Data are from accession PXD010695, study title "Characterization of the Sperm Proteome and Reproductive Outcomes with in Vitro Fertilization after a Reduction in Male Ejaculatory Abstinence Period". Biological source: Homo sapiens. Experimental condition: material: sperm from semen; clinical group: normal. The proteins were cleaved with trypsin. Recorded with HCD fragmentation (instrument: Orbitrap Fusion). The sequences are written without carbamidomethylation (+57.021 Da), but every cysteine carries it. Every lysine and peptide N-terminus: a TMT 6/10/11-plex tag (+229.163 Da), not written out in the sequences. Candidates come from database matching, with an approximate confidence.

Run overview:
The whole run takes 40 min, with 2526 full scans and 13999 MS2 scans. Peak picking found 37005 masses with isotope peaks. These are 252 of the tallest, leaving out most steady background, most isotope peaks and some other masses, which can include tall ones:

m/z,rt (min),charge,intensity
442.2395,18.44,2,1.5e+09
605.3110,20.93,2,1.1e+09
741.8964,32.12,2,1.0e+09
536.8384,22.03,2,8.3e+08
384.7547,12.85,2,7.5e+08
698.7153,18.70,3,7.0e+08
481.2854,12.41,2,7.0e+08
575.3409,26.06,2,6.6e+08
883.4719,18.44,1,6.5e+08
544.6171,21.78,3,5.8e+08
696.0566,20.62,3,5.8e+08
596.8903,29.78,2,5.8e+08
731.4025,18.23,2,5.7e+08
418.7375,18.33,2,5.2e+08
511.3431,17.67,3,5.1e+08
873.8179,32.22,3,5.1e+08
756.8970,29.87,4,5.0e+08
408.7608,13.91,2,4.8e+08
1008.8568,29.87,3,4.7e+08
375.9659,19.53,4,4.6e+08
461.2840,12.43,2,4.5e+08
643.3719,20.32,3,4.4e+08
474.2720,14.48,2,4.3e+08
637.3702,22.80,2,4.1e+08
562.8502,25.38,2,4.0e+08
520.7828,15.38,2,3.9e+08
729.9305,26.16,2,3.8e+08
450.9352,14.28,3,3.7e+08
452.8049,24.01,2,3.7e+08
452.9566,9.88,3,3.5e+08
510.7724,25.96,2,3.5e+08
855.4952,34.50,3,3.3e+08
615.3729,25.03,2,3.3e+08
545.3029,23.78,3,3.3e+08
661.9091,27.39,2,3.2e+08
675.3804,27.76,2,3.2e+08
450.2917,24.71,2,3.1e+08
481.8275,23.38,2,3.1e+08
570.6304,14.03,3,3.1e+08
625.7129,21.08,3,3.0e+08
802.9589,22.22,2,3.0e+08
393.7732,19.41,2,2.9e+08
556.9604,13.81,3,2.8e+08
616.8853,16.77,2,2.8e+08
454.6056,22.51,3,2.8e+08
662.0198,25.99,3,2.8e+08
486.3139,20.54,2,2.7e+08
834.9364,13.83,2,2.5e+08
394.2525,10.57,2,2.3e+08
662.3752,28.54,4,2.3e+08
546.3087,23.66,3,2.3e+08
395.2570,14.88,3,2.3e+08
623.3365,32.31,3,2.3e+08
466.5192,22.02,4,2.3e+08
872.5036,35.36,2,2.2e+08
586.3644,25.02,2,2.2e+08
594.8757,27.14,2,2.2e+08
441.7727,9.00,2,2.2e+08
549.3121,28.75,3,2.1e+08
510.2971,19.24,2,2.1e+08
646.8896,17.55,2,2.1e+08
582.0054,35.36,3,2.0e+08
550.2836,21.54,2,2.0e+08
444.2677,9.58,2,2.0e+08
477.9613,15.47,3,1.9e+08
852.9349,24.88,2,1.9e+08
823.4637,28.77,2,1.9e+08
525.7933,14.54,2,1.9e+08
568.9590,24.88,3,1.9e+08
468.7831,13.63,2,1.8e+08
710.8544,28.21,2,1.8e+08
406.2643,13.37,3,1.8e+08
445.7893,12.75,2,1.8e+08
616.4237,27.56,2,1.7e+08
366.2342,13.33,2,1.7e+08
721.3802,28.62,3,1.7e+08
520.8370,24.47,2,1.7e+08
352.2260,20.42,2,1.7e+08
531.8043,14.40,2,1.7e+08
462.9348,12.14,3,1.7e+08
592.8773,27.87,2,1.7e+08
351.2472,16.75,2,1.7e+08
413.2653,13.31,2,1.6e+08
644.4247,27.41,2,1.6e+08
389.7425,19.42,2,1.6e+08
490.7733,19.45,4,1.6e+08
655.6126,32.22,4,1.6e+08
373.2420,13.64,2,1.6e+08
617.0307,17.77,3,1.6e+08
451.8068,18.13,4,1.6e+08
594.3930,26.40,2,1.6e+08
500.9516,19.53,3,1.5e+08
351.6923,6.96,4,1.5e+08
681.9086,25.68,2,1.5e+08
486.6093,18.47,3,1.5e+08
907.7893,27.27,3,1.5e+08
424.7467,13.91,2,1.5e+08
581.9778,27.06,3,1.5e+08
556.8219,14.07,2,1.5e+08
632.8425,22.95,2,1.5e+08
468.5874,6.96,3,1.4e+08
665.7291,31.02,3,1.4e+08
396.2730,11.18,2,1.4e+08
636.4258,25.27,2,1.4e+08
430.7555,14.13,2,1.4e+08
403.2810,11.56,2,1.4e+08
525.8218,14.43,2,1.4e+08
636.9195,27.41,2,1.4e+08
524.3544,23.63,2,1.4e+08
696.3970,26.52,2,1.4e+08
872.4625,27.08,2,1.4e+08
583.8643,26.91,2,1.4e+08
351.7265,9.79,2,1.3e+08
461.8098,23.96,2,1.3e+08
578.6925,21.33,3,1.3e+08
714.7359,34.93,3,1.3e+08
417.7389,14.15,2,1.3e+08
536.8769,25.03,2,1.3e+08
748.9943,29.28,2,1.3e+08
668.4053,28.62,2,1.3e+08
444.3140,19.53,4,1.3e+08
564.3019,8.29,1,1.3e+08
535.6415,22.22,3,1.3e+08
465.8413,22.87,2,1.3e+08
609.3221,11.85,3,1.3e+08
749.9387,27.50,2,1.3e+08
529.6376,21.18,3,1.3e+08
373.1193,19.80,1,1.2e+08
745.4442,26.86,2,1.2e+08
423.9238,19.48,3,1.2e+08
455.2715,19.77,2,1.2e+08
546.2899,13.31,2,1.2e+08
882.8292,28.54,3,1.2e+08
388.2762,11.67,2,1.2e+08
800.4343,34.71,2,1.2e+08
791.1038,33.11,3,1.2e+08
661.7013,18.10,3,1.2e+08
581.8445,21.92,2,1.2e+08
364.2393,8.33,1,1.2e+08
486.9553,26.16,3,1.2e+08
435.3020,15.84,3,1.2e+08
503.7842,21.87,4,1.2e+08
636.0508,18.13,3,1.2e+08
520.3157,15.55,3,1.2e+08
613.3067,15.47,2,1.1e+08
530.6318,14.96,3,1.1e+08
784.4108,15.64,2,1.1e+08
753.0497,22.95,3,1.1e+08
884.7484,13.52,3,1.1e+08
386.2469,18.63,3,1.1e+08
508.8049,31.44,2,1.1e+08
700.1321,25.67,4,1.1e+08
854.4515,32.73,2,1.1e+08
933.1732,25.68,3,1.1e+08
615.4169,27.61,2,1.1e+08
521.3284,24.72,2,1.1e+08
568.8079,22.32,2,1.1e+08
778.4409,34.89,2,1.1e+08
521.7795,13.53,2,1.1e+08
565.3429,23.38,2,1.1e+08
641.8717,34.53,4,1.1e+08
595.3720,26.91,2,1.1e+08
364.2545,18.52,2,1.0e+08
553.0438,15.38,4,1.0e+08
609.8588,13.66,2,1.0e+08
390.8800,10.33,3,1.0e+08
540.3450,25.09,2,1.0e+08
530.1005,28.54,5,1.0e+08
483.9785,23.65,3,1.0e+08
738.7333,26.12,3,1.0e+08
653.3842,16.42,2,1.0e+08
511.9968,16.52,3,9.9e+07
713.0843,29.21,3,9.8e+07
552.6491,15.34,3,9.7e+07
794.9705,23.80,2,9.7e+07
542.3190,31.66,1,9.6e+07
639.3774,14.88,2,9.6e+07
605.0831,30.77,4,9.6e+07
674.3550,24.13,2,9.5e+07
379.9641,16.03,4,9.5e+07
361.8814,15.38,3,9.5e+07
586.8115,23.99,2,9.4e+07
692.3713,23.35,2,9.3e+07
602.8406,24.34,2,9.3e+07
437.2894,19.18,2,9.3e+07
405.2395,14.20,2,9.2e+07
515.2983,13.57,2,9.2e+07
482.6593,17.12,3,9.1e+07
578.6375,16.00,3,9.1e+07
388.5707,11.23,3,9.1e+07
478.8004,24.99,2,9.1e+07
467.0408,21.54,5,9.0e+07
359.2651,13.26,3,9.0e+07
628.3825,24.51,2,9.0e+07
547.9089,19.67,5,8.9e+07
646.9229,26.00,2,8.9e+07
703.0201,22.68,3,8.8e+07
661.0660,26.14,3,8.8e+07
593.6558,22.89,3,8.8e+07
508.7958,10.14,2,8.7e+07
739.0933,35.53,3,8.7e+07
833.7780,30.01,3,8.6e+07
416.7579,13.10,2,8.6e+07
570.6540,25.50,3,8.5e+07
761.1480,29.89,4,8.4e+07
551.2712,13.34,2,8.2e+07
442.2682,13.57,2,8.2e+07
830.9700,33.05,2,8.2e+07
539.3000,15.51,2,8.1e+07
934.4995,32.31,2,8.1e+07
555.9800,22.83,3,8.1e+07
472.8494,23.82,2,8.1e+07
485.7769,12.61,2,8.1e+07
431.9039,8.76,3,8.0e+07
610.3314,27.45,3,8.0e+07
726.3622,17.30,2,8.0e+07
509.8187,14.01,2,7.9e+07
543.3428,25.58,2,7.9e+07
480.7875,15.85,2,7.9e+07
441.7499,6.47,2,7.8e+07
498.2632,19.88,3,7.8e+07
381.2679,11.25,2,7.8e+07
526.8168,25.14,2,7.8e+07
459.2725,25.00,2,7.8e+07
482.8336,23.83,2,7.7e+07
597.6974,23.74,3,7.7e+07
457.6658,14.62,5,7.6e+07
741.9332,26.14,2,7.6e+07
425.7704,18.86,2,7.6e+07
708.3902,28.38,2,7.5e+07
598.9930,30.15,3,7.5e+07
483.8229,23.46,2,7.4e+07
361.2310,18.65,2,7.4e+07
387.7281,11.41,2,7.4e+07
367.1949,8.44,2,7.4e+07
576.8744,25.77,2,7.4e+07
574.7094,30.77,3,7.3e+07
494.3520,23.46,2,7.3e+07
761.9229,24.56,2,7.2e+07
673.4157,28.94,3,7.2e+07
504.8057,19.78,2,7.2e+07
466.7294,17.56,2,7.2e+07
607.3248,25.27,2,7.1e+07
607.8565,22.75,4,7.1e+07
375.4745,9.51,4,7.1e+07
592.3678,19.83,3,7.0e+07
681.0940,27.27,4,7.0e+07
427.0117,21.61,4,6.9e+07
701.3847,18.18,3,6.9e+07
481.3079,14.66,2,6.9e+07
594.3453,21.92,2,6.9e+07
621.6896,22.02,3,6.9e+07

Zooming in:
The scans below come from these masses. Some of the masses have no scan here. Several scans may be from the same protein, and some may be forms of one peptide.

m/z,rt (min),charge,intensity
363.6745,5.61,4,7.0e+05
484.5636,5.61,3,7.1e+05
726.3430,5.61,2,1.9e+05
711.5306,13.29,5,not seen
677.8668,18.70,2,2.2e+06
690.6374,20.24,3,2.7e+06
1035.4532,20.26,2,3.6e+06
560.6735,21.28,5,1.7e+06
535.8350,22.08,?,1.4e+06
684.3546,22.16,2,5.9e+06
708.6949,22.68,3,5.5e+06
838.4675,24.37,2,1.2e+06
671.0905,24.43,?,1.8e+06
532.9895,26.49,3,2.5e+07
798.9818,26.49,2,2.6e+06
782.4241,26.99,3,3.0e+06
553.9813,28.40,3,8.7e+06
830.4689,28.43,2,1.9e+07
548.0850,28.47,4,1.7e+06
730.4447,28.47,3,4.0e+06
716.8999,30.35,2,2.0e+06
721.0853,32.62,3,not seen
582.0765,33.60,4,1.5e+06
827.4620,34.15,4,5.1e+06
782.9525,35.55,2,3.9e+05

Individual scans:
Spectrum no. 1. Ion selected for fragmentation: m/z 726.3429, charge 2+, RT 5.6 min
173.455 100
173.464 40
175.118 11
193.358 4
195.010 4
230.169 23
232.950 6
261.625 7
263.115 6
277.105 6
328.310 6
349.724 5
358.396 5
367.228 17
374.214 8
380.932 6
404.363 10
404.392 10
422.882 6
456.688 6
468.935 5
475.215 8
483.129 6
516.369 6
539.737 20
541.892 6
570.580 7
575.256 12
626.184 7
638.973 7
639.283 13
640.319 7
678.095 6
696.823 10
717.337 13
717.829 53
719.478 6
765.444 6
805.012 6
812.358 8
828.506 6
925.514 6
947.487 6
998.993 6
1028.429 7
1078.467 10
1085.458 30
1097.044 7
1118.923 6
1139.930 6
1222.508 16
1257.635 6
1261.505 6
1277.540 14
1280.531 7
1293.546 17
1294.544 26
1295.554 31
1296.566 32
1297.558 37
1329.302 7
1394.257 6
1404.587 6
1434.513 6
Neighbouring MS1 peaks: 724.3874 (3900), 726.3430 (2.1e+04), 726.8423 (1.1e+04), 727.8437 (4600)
First choice: HGNCNHEAQR - 99%
Ions assigned:
175.118: y1
230.169: tag ion
367.228: b1
374.214: y3
475.215: b6^2
539.737: b7^2
575.256: b8^2
639.283: b9^2
640.319: y5
717.337: precursor-H2O^2
717.829: precursor-NH3^2
812.358: b5
1028.429: y8
1078.467: b7
1085.458: y9

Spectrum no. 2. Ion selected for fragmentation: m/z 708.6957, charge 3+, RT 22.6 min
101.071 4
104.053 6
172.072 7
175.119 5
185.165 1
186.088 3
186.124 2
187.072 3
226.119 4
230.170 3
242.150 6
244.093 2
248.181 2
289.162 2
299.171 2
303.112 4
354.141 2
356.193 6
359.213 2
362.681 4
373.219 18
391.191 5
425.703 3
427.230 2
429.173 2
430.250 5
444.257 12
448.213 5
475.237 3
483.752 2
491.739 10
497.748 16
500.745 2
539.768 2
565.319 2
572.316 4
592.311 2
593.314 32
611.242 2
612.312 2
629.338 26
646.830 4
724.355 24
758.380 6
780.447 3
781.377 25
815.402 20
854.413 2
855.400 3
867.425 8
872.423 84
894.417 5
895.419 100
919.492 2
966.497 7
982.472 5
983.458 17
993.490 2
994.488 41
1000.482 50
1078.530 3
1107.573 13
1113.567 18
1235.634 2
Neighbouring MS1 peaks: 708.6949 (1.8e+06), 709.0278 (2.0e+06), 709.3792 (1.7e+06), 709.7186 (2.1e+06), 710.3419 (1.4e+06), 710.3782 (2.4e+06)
First choice: unassigned

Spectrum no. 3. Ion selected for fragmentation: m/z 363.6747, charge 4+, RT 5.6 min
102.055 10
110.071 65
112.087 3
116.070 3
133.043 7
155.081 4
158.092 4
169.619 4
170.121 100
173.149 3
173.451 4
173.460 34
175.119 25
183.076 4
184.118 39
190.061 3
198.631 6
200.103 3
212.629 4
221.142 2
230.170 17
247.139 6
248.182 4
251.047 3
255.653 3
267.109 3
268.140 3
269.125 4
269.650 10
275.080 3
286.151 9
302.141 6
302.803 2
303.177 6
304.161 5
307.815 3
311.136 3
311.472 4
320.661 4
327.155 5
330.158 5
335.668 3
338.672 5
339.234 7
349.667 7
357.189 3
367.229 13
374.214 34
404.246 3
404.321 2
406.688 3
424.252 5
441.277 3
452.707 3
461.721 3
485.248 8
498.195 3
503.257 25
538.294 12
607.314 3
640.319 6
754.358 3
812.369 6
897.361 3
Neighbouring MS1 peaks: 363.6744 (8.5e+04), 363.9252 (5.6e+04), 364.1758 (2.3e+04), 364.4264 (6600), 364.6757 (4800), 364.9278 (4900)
Same neutral mass as scan 1, at another charge and at about the same time. The peaks in common include that scan's b1, b5, y1, y3 and y5.
First choice: HGNCNHEAQR - 99%
Ions assigned:
102.055: imm(E)
110.071: imm(H)
112.087: imm(R-NH3)
133.043: imm(C(cam))
158.092: y1-NH3
175.119: y1
184.118: b1^2
200.103: AQ internal
212.629: b2^2
230.170: tag ion
267.109: HE internal
269.650: b3^2
275.080: NC internal
286.151: y2-NH3
303.177: y2
320.661: y5^2
339.234: a1
349.667: b4^2
357.189: y3-NH3
367.229: b1
374.214: y3
406.688: b5^2
424.252: b2
485.248: y4-H2O
503.257: y4
538.294: b3
640.319: y5
754.358: y6
812.369: b5
897.361: y7-NH3

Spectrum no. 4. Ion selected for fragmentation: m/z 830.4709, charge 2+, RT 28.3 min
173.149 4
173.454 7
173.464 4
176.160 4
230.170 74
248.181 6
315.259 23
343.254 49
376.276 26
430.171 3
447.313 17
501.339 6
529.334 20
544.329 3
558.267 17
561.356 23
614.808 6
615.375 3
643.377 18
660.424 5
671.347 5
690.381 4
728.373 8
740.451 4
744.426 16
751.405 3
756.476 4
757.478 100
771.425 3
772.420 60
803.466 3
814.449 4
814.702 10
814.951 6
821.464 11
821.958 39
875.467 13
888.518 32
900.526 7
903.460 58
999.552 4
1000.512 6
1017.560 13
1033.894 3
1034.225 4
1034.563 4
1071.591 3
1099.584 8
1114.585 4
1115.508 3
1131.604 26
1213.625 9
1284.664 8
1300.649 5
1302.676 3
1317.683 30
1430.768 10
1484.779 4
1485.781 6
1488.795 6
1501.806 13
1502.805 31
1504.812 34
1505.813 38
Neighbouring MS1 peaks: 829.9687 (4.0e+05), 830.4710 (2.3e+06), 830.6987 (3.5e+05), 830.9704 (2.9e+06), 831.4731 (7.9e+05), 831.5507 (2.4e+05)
First choice: LWNEMPVNAK - 99%
Ions assigned:
230.170: tag ion
315.259: a1
343.254: b1
376.276: y1
430.171: WNE internal
447.313: y2
501.339: a2
529.334: b2
544.329: y3-NH3
561.356: y3
643.377: b3
660.424: y4
740.451: y5-NH3
744.426: a4
757.478: y5
772.420: b4
821.464: precursor-H2O^2
821.958: precursor-NH3^2
875.467: a5
888.518: y6
903.460: b5
999.552: y7-H2O
1000.512: b6
1017.560: y7
1071.591: a7
1099.584: b7
1114.585: y8-NH3
1131.604: y8
1213.625: b8
1284.664: b9
1300.649: y9-NH3
1317.683: y9

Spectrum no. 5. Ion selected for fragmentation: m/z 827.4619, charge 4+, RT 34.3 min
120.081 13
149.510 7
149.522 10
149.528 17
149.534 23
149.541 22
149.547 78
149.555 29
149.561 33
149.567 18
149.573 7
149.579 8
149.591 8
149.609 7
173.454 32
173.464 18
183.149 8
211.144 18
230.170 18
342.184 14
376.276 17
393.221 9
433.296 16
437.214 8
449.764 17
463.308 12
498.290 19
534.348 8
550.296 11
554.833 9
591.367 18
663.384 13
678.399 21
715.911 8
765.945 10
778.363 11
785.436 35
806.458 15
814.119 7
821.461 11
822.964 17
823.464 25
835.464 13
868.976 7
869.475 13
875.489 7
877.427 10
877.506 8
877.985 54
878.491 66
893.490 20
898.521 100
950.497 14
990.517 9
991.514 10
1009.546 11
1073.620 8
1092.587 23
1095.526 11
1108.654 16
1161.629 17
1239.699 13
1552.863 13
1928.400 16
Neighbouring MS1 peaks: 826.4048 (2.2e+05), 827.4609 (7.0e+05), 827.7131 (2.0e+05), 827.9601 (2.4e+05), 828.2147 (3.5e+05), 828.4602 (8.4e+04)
First choice: IQENALPLMLAEPPQNLIAQSQSGTGK - 99%
Ions assigned:
230.170: tag ion
342.184: PLM internal
376.276: y1
433.296: y2
437.214: PPQN internal
534.348: y3
550.296: PPQNL internal
591.367: y4
663.384: PPQNLI internal
678.399: y5
785.436: b5
806.458: y6
822.964: precursor-H2O^4
868.976: y15-H2O^2
869.475: y15-NH3^2
877.985: y15^2
878.491: y15^2 isotope
893.490: y7
898.521: b6
1092.587: y9
1108.654: b8
1239.699: b9
1552.863: b12

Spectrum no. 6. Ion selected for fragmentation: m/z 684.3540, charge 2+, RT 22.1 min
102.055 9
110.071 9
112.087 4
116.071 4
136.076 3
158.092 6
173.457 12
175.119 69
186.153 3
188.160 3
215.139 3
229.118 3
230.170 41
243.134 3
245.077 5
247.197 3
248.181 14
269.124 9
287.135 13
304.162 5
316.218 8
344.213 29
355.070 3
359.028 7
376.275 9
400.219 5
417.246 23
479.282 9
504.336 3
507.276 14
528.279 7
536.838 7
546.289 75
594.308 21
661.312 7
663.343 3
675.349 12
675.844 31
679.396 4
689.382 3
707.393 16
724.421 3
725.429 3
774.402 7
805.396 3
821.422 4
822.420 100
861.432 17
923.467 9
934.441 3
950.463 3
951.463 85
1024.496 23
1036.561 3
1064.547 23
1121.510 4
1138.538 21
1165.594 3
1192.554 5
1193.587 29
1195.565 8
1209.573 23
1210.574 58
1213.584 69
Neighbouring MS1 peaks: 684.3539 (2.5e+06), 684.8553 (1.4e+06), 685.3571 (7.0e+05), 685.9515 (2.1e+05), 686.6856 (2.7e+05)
First choice: NYSLDEIER - 99%
Ions assigned:
102.055: imm(E)
112.087: imm(R-NH3)
136.076: imm(Y)
158.092: y1-NH3
175.119: y1
215.139: EI-CO internal
229.118: LD internal
230.170: tag ion
243.134: EI internal
245.077: DE internal
287.135: y2-NH3
304.162: y2
316.218: a1
344.213: b1
400.219: y3-NH3
417.246: y3
479.282: a2
507.276: b2
528.279: y4-H2O
546.289: y4
594.308: b3
661.312: y5
675.349: precursor-H2O^2
675.844: precursor-NH3^2
679.396: a4
689.382: b4-H2O
707.393: b4
774.402: y6
805.396: b5-NH3
822.420: b5
861.432: y7
923.467: a6
934.441: b6-NH3
951.463: b6
1024.496: y8
1064.547: b7
1165.594: a8
1193.587: b8

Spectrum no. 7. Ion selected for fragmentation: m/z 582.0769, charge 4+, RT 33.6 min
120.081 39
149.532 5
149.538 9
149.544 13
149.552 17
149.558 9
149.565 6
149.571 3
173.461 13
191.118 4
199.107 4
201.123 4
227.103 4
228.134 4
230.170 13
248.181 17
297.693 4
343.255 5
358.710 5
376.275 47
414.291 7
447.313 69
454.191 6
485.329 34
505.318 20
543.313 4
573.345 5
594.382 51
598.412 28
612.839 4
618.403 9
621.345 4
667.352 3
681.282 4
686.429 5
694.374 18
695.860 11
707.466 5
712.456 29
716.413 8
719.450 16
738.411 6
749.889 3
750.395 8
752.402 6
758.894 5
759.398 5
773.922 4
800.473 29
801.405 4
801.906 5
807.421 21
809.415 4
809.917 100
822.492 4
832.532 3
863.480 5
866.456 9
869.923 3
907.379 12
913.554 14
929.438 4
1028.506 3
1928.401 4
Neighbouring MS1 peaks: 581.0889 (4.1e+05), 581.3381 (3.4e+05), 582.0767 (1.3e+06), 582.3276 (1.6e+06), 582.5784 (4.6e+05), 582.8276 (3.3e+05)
First choice: LAALNPESNTAGLDIFAK with a sodium ion in place of a proton (+21.982 Da) (unlocalised) - 90%
Ions assigned:
120.081: imm(F)
199.107: PE-CO internal
227.103: PE internal
228.134: LN internal
230.170: tag ion
297.693: y3^2
343.255: b1
376.275: y1
414.291: b2
447.313: y2
485.329: b3
543.313: y8^2
594.382: y3
598.412: b4
694.374: y11^2
707.466: y4
712.456: b5
749.889: y12-H2O^2
758.894: y12^2
759.398: y12^2 isotope
807.421: y13^2

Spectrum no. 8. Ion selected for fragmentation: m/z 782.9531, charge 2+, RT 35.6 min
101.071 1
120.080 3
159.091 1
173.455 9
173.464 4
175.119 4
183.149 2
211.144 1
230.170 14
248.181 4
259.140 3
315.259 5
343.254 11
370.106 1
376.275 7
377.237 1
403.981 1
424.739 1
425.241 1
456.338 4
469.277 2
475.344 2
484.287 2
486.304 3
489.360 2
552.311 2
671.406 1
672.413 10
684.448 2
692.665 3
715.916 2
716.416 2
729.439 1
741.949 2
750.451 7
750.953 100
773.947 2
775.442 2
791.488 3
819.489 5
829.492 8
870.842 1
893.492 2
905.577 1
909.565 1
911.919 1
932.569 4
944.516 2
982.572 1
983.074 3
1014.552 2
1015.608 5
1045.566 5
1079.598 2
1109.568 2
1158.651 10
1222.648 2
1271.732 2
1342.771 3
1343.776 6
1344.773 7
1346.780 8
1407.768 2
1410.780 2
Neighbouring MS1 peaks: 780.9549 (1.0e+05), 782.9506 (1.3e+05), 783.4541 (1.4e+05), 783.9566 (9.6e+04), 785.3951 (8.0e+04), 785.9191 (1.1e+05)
First choice: IITDFLM[Oxidation]PLTR - 99%
Ions assigned:
120.080: imm(F)
175.119: y1
230.170: tag ion
259.140: y2-NH3
315.259: a1
343.254: b1
456.338: b2
469.277: y4-NH3
486.304: y4
672.413: b4
750.953: precursor-CH4SO^2
773.947: precursor-H2O^2
791.488: a5
819.489: b5
829.492: y7-CH4SO
893.492: y7
932.569: b6
944.516: y8-CH4SO
1015.608: b7-CH4SO
1045.566: y9-CH4SO
1079.598: b7
1109.568: y9
1158.651: b8-H2O
1222.648: y10
1271.732: b9-H2O

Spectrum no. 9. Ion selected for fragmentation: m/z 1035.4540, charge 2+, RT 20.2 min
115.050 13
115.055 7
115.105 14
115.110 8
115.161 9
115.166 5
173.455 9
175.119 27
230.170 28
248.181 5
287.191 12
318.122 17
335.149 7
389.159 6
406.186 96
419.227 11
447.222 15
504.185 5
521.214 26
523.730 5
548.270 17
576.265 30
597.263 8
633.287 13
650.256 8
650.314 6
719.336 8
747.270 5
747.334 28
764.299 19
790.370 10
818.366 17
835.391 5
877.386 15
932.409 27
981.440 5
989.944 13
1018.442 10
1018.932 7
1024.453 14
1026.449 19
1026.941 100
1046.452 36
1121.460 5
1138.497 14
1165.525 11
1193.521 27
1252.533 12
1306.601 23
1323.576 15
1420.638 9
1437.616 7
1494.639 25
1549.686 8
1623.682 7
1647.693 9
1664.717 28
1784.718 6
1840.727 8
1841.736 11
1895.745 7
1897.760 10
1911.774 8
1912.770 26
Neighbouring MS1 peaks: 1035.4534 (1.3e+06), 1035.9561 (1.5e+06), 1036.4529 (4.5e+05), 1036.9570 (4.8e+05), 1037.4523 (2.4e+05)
First choice: GCEGNANNFLNEDACR - 99%
Ions assigned:
175.119: y1
230.170: tag ion
287.191: b1
318.122: y2-NH3
335.149: y2
389.159: y3-NH3
406.186: y3
419.227: a2
447.222: b2
504.185: y4-NH3
521.214: y4
548.270: a3
576.265: b3
633.287: b4
650.256: y5
719.336: a5
747.270: y6-NH3
747.334: b5
764.299: y6
790.370: a6
818.366: b6
877.386: y7
932.409: b7
1024.453: y8
1026.449: precursor-H2O^2
1026.941: precursor-NH3^2
1046.452: b8
1121.460: y9-NH3
1138.497: y9
1165.525: a9
1193.521: b9
1252.533: y10
1306.601: b10
1323.576: y11
1420.638: b11
1437.616: y12
1494.639: y13
1549.686: b12
1623.682: y14
1647.693: b13-NH3
1664.717: b13

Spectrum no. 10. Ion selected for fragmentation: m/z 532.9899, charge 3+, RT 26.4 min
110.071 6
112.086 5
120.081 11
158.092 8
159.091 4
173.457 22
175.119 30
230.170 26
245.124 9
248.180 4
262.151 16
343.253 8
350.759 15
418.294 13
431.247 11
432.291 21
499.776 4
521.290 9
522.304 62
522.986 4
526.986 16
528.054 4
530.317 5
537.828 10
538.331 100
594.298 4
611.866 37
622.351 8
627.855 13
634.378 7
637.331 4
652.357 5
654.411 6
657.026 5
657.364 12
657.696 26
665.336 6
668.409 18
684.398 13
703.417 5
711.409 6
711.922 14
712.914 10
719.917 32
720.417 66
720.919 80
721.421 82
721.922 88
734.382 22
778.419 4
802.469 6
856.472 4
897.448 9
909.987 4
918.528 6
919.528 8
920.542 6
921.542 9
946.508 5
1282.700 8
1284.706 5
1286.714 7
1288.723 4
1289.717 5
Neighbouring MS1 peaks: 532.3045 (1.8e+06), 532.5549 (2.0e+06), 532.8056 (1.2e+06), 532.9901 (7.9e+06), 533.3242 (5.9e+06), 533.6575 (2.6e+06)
First choice: LKYPDFLSR - 99%
Ions assigned:
112.086: imm(R-NH3)
120.081: imm(F)
158.092: y1-NH3
175.119: y1
230.170: tag ion
245.124: y2-NH3
262.151: y2
343.253: b1
350.759: b2^2
432.291: b3^2
522.304: y4
526.986: precursor-H2O^3
538.331: b5^2
611.866: b6^2
627.855: y8^2
637.331: y5
668.409: b7^2
703.417: b8-NH3^2
711.922: b8^2
734.382: y6
897.448: y7

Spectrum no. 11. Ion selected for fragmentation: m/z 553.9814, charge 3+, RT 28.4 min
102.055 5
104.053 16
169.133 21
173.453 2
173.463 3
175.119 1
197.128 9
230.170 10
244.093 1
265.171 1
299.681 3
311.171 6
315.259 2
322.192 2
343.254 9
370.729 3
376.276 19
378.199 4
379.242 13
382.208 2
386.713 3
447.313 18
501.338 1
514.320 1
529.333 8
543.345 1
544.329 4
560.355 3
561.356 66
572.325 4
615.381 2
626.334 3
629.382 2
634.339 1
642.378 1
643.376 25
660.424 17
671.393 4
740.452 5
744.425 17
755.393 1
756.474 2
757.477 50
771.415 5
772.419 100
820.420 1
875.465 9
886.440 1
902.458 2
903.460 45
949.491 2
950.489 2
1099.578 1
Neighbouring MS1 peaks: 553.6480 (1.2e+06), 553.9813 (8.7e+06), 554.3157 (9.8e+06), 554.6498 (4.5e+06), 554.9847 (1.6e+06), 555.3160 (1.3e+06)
Same neutral mass as scan 4, at another charge and at about the same time. Recurring here: scan 4's b4, b5, b7, y1, y2, y3, y4 and y5.
First choice: LWNEMPVNAK - 99%
Ions assigned:
102.055: imm(E)
104.053: imm(M)
169.133: PV-CO internal
197.128: PV internal
230.170: tag ion
244.093: NE internal
311.171: PVN internal
315.259: a1
343.254: b1
370.729: y5-NH3^2
376.276: y1
379.242: y5^2
382.208: PVNA internal
447.313: y2
501.338: a2
529.333: b2
543.345: y3-H2O
544.329: y3-NH3
561.356: y3
615.381: a3
643.376: b3
660.424: y4
740.452: y5-NH3
744.425: a4
755.393: b4-NH3
757.477: y5
772.419: b4
875.465: a5
886.440: b5-NH3
903.460: b5
1099.578: b7

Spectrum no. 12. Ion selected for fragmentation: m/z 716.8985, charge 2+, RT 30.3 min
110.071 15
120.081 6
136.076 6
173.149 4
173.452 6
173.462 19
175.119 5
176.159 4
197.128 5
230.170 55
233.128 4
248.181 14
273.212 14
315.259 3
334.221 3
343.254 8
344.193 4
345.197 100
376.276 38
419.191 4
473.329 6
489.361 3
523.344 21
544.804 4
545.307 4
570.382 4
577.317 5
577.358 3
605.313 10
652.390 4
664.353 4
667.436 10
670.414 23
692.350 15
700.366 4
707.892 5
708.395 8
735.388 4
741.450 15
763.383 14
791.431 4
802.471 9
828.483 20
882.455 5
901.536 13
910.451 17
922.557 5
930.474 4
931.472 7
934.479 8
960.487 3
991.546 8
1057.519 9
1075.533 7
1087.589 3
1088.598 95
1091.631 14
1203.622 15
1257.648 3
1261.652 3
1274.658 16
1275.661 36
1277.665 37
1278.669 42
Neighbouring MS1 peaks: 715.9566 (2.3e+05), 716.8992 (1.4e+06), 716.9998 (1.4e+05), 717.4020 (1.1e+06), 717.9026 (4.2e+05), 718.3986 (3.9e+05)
First choice: DPYSAFFK - 99%
Ions assigned:
120.081: imm(F)
136.076: imm(Y)
230.170: tag ion
345.197: b1
376.276: y1
419.191: PYSA internal
523.344: y2
544.804: y7^2
545.307: y7^2 isotope
577.317: a3
605.313: b3
664.353: a4
670.414: y3
692.350: b4
707.892: precursor-H2O^2
708.395: precursor-H2O^2 isotope
735.388: a5
741.450: y4
763.383: b5
828.483: y5
882.455: a6
910.451: b6
991.546: y6
1057.519: b7
1088.598: y7

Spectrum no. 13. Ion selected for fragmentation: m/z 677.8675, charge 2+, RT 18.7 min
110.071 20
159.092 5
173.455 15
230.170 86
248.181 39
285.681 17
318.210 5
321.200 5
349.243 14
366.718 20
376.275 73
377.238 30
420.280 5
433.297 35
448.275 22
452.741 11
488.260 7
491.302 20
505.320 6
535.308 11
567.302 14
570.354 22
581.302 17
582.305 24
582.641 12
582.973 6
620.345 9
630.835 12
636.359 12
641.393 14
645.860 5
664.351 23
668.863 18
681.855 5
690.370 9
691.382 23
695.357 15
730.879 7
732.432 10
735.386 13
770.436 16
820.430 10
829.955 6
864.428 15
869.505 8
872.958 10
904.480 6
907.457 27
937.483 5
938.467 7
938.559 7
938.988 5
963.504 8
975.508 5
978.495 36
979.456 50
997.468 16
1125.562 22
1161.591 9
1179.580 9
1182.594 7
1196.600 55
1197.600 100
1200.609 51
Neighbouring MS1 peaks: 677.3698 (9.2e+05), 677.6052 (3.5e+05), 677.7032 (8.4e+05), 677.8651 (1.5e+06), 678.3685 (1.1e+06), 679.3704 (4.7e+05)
First choice: FASEAEDK - 99%
Ions assigned:
230.170: tag ion
349.243: a1
376.275: y1
377.238: b1
420.280: a2
448.275: b2
491.302: y2
535.308: b3
620.345: y3
636.359: a4
664.351: b4
668.863: precursor-H2O^2
691.382: y4
735.386: b5
820.430: y5
864.428: b6
907.457: y6
978.495: y7
979.456: b7

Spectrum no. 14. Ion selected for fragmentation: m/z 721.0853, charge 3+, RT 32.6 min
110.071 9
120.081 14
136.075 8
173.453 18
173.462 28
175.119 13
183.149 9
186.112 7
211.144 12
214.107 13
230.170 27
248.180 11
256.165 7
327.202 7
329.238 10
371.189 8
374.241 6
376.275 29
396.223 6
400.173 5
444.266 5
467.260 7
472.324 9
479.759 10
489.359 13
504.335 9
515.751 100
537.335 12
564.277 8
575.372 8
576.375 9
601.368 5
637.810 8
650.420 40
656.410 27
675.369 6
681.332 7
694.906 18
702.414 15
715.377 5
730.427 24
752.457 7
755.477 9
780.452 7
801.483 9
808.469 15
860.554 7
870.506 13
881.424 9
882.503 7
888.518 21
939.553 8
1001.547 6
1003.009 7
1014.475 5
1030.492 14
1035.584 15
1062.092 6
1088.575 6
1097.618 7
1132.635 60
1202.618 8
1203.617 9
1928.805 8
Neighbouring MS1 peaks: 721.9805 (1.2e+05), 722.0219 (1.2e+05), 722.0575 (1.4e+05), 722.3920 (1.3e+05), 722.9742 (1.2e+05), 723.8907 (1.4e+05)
First choice: HGLIPLVNSMDVPGILTR - 99%
Ions assigned:
110.071: imm(H)
175.119: y1
230.170: tag ion
374.241: b5^2
537.335: b3
650.420: b4
656.410: y6
755.477: y7
860.554: b6
870.506: y8
1001.547: y9
1088.575: y10
1202.618: y11
1203.617: y11 isotope

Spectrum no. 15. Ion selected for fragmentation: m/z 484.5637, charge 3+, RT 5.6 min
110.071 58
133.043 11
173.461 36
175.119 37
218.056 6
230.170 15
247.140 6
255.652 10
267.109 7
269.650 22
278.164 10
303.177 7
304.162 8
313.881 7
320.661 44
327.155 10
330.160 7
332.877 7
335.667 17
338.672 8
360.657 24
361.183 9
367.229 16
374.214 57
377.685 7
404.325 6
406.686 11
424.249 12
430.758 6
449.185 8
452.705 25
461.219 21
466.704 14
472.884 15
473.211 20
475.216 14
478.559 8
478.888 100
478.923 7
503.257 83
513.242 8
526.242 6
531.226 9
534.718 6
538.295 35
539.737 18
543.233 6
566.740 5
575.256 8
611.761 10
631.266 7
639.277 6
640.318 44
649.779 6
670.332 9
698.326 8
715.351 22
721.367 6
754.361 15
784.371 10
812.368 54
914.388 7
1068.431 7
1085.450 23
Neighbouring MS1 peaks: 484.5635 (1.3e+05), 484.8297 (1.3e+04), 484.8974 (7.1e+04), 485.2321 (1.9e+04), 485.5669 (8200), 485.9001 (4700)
The same neutral mass as scan 3, in a different charge state and at about the same time. The peaks in common include that scan's b5^2, y1, y2, y3, y4, y5, y5^2 and y6.
First choice: HGNCNHEAQR - 99%
Ions assigned:
110.071: imm(H)
133.043: imm(C(cam))
175.119: y1
230.170: tag ion
267.109: HE internal
269.650: b3^2
303.177: y2
320.661: y5^2
367.229: b1
374.214: y3
377.685: y6^2
406.686: b5^2
424.249: b2
449.185: y7-NH3^2
466.704: b6-NH3^2
475.216: b6^2
478.559: precursor-H2O^3
478.888: precursor-NH3^3
503.257: y4
531.226: b7-NH3^2
534.718: y9-NH3^2
538.295: b3
539.737: b7^2
543.233: y9^2
566.740: b8-NH3^2
575.256: b8^2
639.277: b9^2
640.318: y5
670.332: a4
698.326: b4
754.361: y6
784.371: a5
812.368: b5
914.388: y7
1068.431: y9-NH3
1085.450: y9

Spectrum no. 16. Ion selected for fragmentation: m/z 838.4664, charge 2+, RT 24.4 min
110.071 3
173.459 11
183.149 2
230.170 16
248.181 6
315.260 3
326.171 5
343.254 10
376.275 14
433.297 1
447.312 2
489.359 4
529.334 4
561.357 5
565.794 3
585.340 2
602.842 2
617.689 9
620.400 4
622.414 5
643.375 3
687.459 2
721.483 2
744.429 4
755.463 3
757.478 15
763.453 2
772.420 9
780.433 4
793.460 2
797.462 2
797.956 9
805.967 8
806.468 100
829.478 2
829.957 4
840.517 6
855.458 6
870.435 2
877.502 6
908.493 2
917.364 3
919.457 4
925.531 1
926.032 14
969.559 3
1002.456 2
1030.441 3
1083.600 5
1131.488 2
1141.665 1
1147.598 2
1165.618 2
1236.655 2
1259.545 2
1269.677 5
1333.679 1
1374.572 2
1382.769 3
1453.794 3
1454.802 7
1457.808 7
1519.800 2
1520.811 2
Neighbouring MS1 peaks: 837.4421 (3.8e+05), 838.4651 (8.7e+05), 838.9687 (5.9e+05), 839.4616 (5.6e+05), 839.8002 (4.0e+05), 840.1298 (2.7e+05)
Relative to scan 4, this peptide measures about 15.99 Da heavier. Recurring here: that scan's b1, b2, b3, b4, y1, y2, y3 and y5. Shifted by that mass: scan 4's b5 to 919.457, y8 to 1147.598, y9 to 1333.679.
First choice: LWNEM[Oxidation]PVNAK - 99%
Ions assigned:
230.170: tag ion
315.260: a1
343.254: b1
376.275: y1
447.312: y2
529.334: b2
561.357: y3
565.794: y8-NH3^2
643.375: b3
744.429: a4
757.478: y5
772.420: b4
806.468: precursor-CH4SO^2
829.957: precursor-NH3^2
840.517: y6-CH4SO
855.458: b5-CH4SO
919.457: b5
969.559: y7-CH4SO
1083.600: y8-CH4SO
1147.598: y8
1165.618: b8-CH4SO
1236.655: b9-CH4SO
1269.677: y9-CH4SO
1333.679: y9

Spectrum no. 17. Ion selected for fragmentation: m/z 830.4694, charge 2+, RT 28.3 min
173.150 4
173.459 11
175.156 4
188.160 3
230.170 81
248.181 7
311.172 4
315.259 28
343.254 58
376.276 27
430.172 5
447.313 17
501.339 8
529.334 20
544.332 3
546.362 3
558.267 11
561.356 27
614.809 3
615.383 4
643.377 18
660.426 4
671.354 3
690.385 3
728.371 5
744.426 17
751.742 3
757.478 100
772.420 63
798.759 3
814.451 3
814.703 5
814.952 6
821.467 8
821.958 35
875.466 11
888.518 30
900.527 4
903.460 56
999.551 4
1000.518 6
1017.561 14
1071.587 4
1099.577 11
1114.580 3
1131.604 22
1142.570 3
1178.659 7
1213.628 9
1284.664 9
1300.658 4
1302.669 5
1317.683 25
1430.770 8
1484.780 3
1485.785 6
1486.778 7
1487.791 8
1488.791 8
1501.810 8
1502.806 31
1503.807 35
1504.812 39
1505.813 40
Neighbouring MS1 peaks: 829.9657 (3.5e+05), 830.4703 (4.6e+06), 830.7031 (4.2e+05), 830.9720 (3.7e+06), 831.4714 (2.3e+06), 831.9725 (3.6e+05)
Same neutral mass as scan 11, in a different charge state and at about the same time. Shared peaks include scan 11's b4, b5, b7, y1, y2, y3, y4 and y5.
First choice: LWNEMPVNAK - 99%
Ions assigned:
230.170: tag ion
311.172: PVN internal
315.259: a1
343.254: b1
376.276: y1
430.172: WNE internal
447.313: y2
501.339: a2
529.334: b2
544.332: y3-NH3
561.356: y3
615.383: a3
643.377: b3
660.426: y4
744.426: a4
757.478: y5
772.420: b4
821.467: precursor-H2O^2
821.958: precursor-NH3^2
875.466: a5
888.518: y6
903.460: b5
999.551: y7-H2O
1000.518: b6
1017.561: y7
1071.587: a7
1099.577: b7
1114.580: y8-NH3
1131.604: y8
1213.628: b8
1284.664: b9
1300.658: y9-NH3
1317.683: y9

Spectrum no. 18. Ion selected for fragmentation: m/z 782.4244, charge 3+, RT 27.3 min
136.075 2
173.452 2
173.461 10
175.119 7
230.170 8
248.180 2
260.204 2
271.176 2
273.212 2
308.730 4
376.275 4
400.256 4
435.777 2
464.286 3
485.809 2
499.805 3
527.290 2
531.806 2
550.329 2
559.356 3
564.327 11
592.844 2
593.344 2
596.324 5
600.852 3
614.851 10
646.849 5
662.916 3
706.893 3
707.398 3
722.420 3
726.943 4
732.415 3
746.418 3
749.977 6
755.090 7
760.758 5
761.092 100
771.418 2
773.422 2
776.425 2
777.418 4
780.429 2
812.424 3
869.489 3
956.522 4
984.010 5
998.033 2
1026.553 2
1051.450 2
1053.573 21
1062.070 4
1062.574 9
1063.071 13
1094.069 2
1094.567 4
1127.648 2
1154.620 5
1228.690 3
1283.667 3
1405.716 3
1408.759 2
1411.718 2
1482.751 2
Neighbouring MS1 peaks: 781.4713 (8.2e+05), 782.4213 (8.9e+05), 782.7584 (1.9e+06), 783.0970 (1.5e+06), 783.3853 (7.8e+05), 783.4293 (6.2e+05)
First choice: M[Oxidation]KEAGAETPSFYSALLR - 99%
Ions assigned:
136.075: imm(Y)
175.119: y1
230.170: tag ion
271.176: y2-NH3
527.290: y9^2
531.806: b6^2
559.356: y5
596.324: b7^2
646.849: b8^2
722.420: y6
761.092: precursor-CH4SO^3
776.425: precursor-H2O^3
812.424: b11^2
869.489: y7
956.522: y8
1053.573: y9
1127.648: b7-CH4SO
1154.620: y10
1228.690: b8-CH4SO
1283.667: y11
1411.718: y13
1482.751: y14

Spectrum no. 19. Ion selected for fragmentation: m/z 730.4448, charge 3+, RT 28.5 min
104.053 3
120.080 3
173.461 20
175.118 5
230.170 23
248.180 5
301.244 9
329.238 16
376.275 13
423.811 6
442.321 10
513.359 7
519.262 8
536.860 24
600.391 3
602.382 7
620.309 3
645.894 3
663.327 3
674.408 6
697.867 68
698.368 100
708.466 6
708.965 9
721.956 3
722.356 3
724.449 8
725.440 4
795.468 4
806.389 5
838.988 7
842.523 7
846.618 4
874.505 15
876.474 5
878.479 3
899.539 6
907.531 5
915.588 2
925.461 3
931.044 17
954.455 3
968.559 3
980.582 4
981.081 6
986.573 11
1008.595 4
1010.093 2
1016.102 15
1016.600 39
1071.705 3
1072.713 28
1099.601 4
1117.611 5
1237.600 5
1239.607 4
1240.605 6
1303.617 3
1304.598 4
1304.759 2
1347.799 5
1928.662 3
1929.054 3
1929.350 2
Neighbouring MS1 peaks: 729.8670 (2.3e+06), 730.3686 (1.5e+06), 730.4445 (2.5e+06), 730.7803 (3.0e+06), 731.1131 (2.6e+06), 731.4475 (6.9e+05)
First choice: VIASELGSMPELKK - 99%
Ions assigned:
104.053: imm(M)
230.170: tag ion
301.244: a1
329.238: b1
376.275: y1
423.811: y3^2
442.321: b2
513.359: b3
536.860: y5^2
600.391: b4
602.382: y6^2
645.894: y7^2
674.408: y8^2
795.468: y10^2
838.988: y11^2
842.523: b6
846.618: y3
874.505: y12^2
899.539: b7
907.531: b13^2
931.044: y13^2
968.559: b8-H2O
986.573: b8
1072.713: y5
1099.601: b9-H2O
1117.611: b9
1347.799: y8

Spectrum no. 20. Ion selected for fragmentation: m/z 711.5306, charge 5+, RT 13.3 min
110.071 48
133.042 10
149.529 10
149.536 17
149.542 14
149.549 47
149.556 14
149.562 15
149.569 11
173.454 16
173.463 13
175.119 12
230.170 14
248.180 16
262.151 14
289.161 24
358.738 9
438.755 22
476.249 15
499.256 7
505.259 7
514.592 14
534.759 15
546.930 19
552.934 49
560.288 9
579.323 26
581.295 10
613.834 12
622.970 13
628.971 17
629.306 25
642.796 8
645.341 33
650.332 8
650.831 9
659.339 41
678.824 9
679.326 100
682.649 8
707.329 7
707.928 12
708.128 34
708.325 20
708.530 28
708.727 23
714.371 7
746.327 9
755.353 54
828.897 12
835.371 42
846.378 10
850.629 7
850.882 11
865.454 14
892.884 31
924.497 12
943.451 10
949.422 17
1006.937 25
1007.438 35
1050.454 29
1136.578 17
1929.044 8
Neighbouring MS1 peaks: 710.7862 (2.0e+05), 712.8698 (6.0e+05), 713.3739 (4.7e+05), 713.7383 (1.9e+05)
First choice: KECPPSCHSDIDCPQTDKCCESR - 99%
Ions assigned:
110.071: imm(H)
133.042: imm(C(cam))
175.119: y1
230.170: tag ion
262.151: y2
358.738: b2^2
438.755: b3^2
514.592: b9^3
534.759: y6^2
552.934: b10^3
579.323: b6^2
628.971: b12^3
629.306: b12^3 isotope
642.796: y8^2
650.332: b7-H2O^2
650.831: b7-NH3^2
659.339: b7^2
707.928: precursor-H2O^5
708.128: precursor-NH3^5
708.325: precursor-NH3^5 isotope
708.530: precursor-NH3^5 2nd isotope
708.727: precursor-NH3^5 3rd isotope
746.327: y16^3
755.353: y10^2
828.897: b10^2
835.371: y11^2
892.884: y12^2
949.422: y13^2
1006.937: y14^2
1007.438: y14^2 isotope
1050.454: y15^2

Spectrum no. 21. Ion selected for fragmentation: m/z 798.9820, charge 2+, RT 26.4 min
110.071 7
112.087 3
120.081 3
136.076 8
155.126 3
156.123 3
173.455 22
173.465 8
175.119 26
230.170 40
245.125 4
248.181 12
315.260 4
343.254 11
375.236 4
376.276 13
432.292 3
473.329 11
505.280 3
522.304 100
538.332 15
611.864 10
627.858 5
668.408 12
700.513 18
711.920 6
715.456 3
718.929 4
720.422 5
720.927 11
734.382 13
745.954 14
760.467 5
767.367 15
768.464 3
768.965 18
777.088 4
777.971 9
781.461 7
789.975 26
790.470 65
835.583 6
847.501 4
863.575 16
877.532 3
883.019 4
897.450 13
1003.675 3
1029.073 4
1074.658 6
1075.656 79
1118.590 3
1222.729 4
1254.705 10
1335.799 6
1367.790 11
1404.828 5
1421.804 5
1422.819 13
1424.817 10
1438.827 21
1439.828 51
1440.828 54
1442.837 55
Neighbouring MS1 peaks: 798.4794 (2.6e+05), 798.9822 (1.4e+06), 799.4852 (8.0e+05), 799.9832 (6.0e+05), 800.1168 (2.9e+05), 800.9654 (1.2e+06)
The same neutral mass as scan 10, in a different charge state and at about the same time. Recurring here: that scan's b6^2, b7^2, b8^2, y1, y4, y6, y7 and y8^2.
First choice: LKYPDFLSR - 99%
Ions assigned:
112.087: imm(R-NH3)
120.081: imm(F)
136.076: imm(Y)
175.119: y1
230.170: tag ion
245.125: y2-NH3
315.260: a1
343.254: b1
375.236: y3
505.280: y4-NH3
522.304: y4
538.332: b5^2
611.864: b6^2
627.858: y8^2
668.408: b7^2
700.513: b2
711.920: b8^2
734.382: y6
789.975: precursor-H2O^2
790.470: precursor-NH3^2
835.583: a3
863.575: b3
897.450: y7
1075.656: b5
1222.729: b6
1254.705: y8
1335.799: b7
1404.828: b8-H2O

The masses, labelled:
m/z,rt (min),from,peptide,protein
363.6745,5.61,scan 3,HGNCNHEAQR,WFDC8
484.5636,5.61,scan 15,HGNCNHEAQR,WFDC8
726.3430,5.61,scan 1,HGNCNHEAQR,WFDC8
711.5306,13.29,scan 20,KECPPSCHSDIDCPQTDKCCESR,WFDC8
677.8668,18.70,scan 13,FASEAEDK,LARS1
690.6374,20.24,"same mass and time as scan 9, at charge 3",GCEGNANNFLNEDACR,WFDC8
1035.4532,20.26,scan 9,GCEGNANNFLNEDACR,WFDC8
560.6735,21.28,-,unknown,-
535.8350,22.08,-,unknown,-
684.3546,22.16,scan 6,NYSLDEIER,EFCAB6
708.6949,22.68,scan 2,unknown,-
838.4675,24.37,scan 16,LWNEM[Oxidation]PVNAK,EFCAB6
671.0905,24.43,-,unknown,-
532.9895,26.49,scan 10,LKYPDFLSR,EFCAB6
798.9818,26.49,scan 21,LKYPDFLSR,EFCAB6
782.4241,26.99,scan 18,M[Oxidation]KEAGAETPSFYSALLR,EFCAB6
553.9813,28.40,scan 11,LWNEMPVNAK,EFCAB6
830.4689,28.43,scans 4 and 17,LWNEMPVNAK,EFCAB6
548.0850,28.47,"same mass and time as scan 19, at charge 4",VIASELGSMPELKK,LARS1
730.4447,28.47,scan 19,VIASELGSMPELKK,LARS1
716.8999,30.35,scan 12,DPYSAFFK,EFCAB6
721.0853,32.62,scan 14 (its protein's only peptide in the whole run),HGLIPLVNSMDVPGILTR,QRSL1 (rests on one peptide)
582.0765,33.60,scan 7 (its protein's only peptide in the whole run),"LAALNPESNTAGLDIFAK and a sodium ion in place of a proton (+21.982 Da), position not fixed by the fragments",CLIC1 (rests on one peptide)
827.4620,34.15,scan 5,IQENALPLMLAEPPQNLIAQSQSGTGK,DDX19B
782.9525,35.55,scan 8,IITDFLM[Oxidation]PLTR,EFCAB6

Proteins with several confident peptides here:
- Scans 1, 3, 9, 15 and 20: 3 peptides of WAP four-disulfide core domain protein 8 (WFDC8, Q8IUA0). These scans cover residues 101-110, 127-142 and 163-185 of its 241 residues.
- Scans 4, 6, 8, 10, 11, 12, 16, 17, 18 and 21: 6 peptides of EF-hand calcium-binding domain-containing protein 6 (EFCAB6, Q5THR3). These scans cover residues 98-108, 281-289, 745-752, 1220-1229, 1232-1240 and 1411-1427 of its 1501 residues.
- Scans 13 and 19: 2 peptides of Leucine--tRNA ligase, cytoplasmic (LARS1, Q9P2J5). These scans cover residues 971-984 and 1040-1047 of its 1176 residues.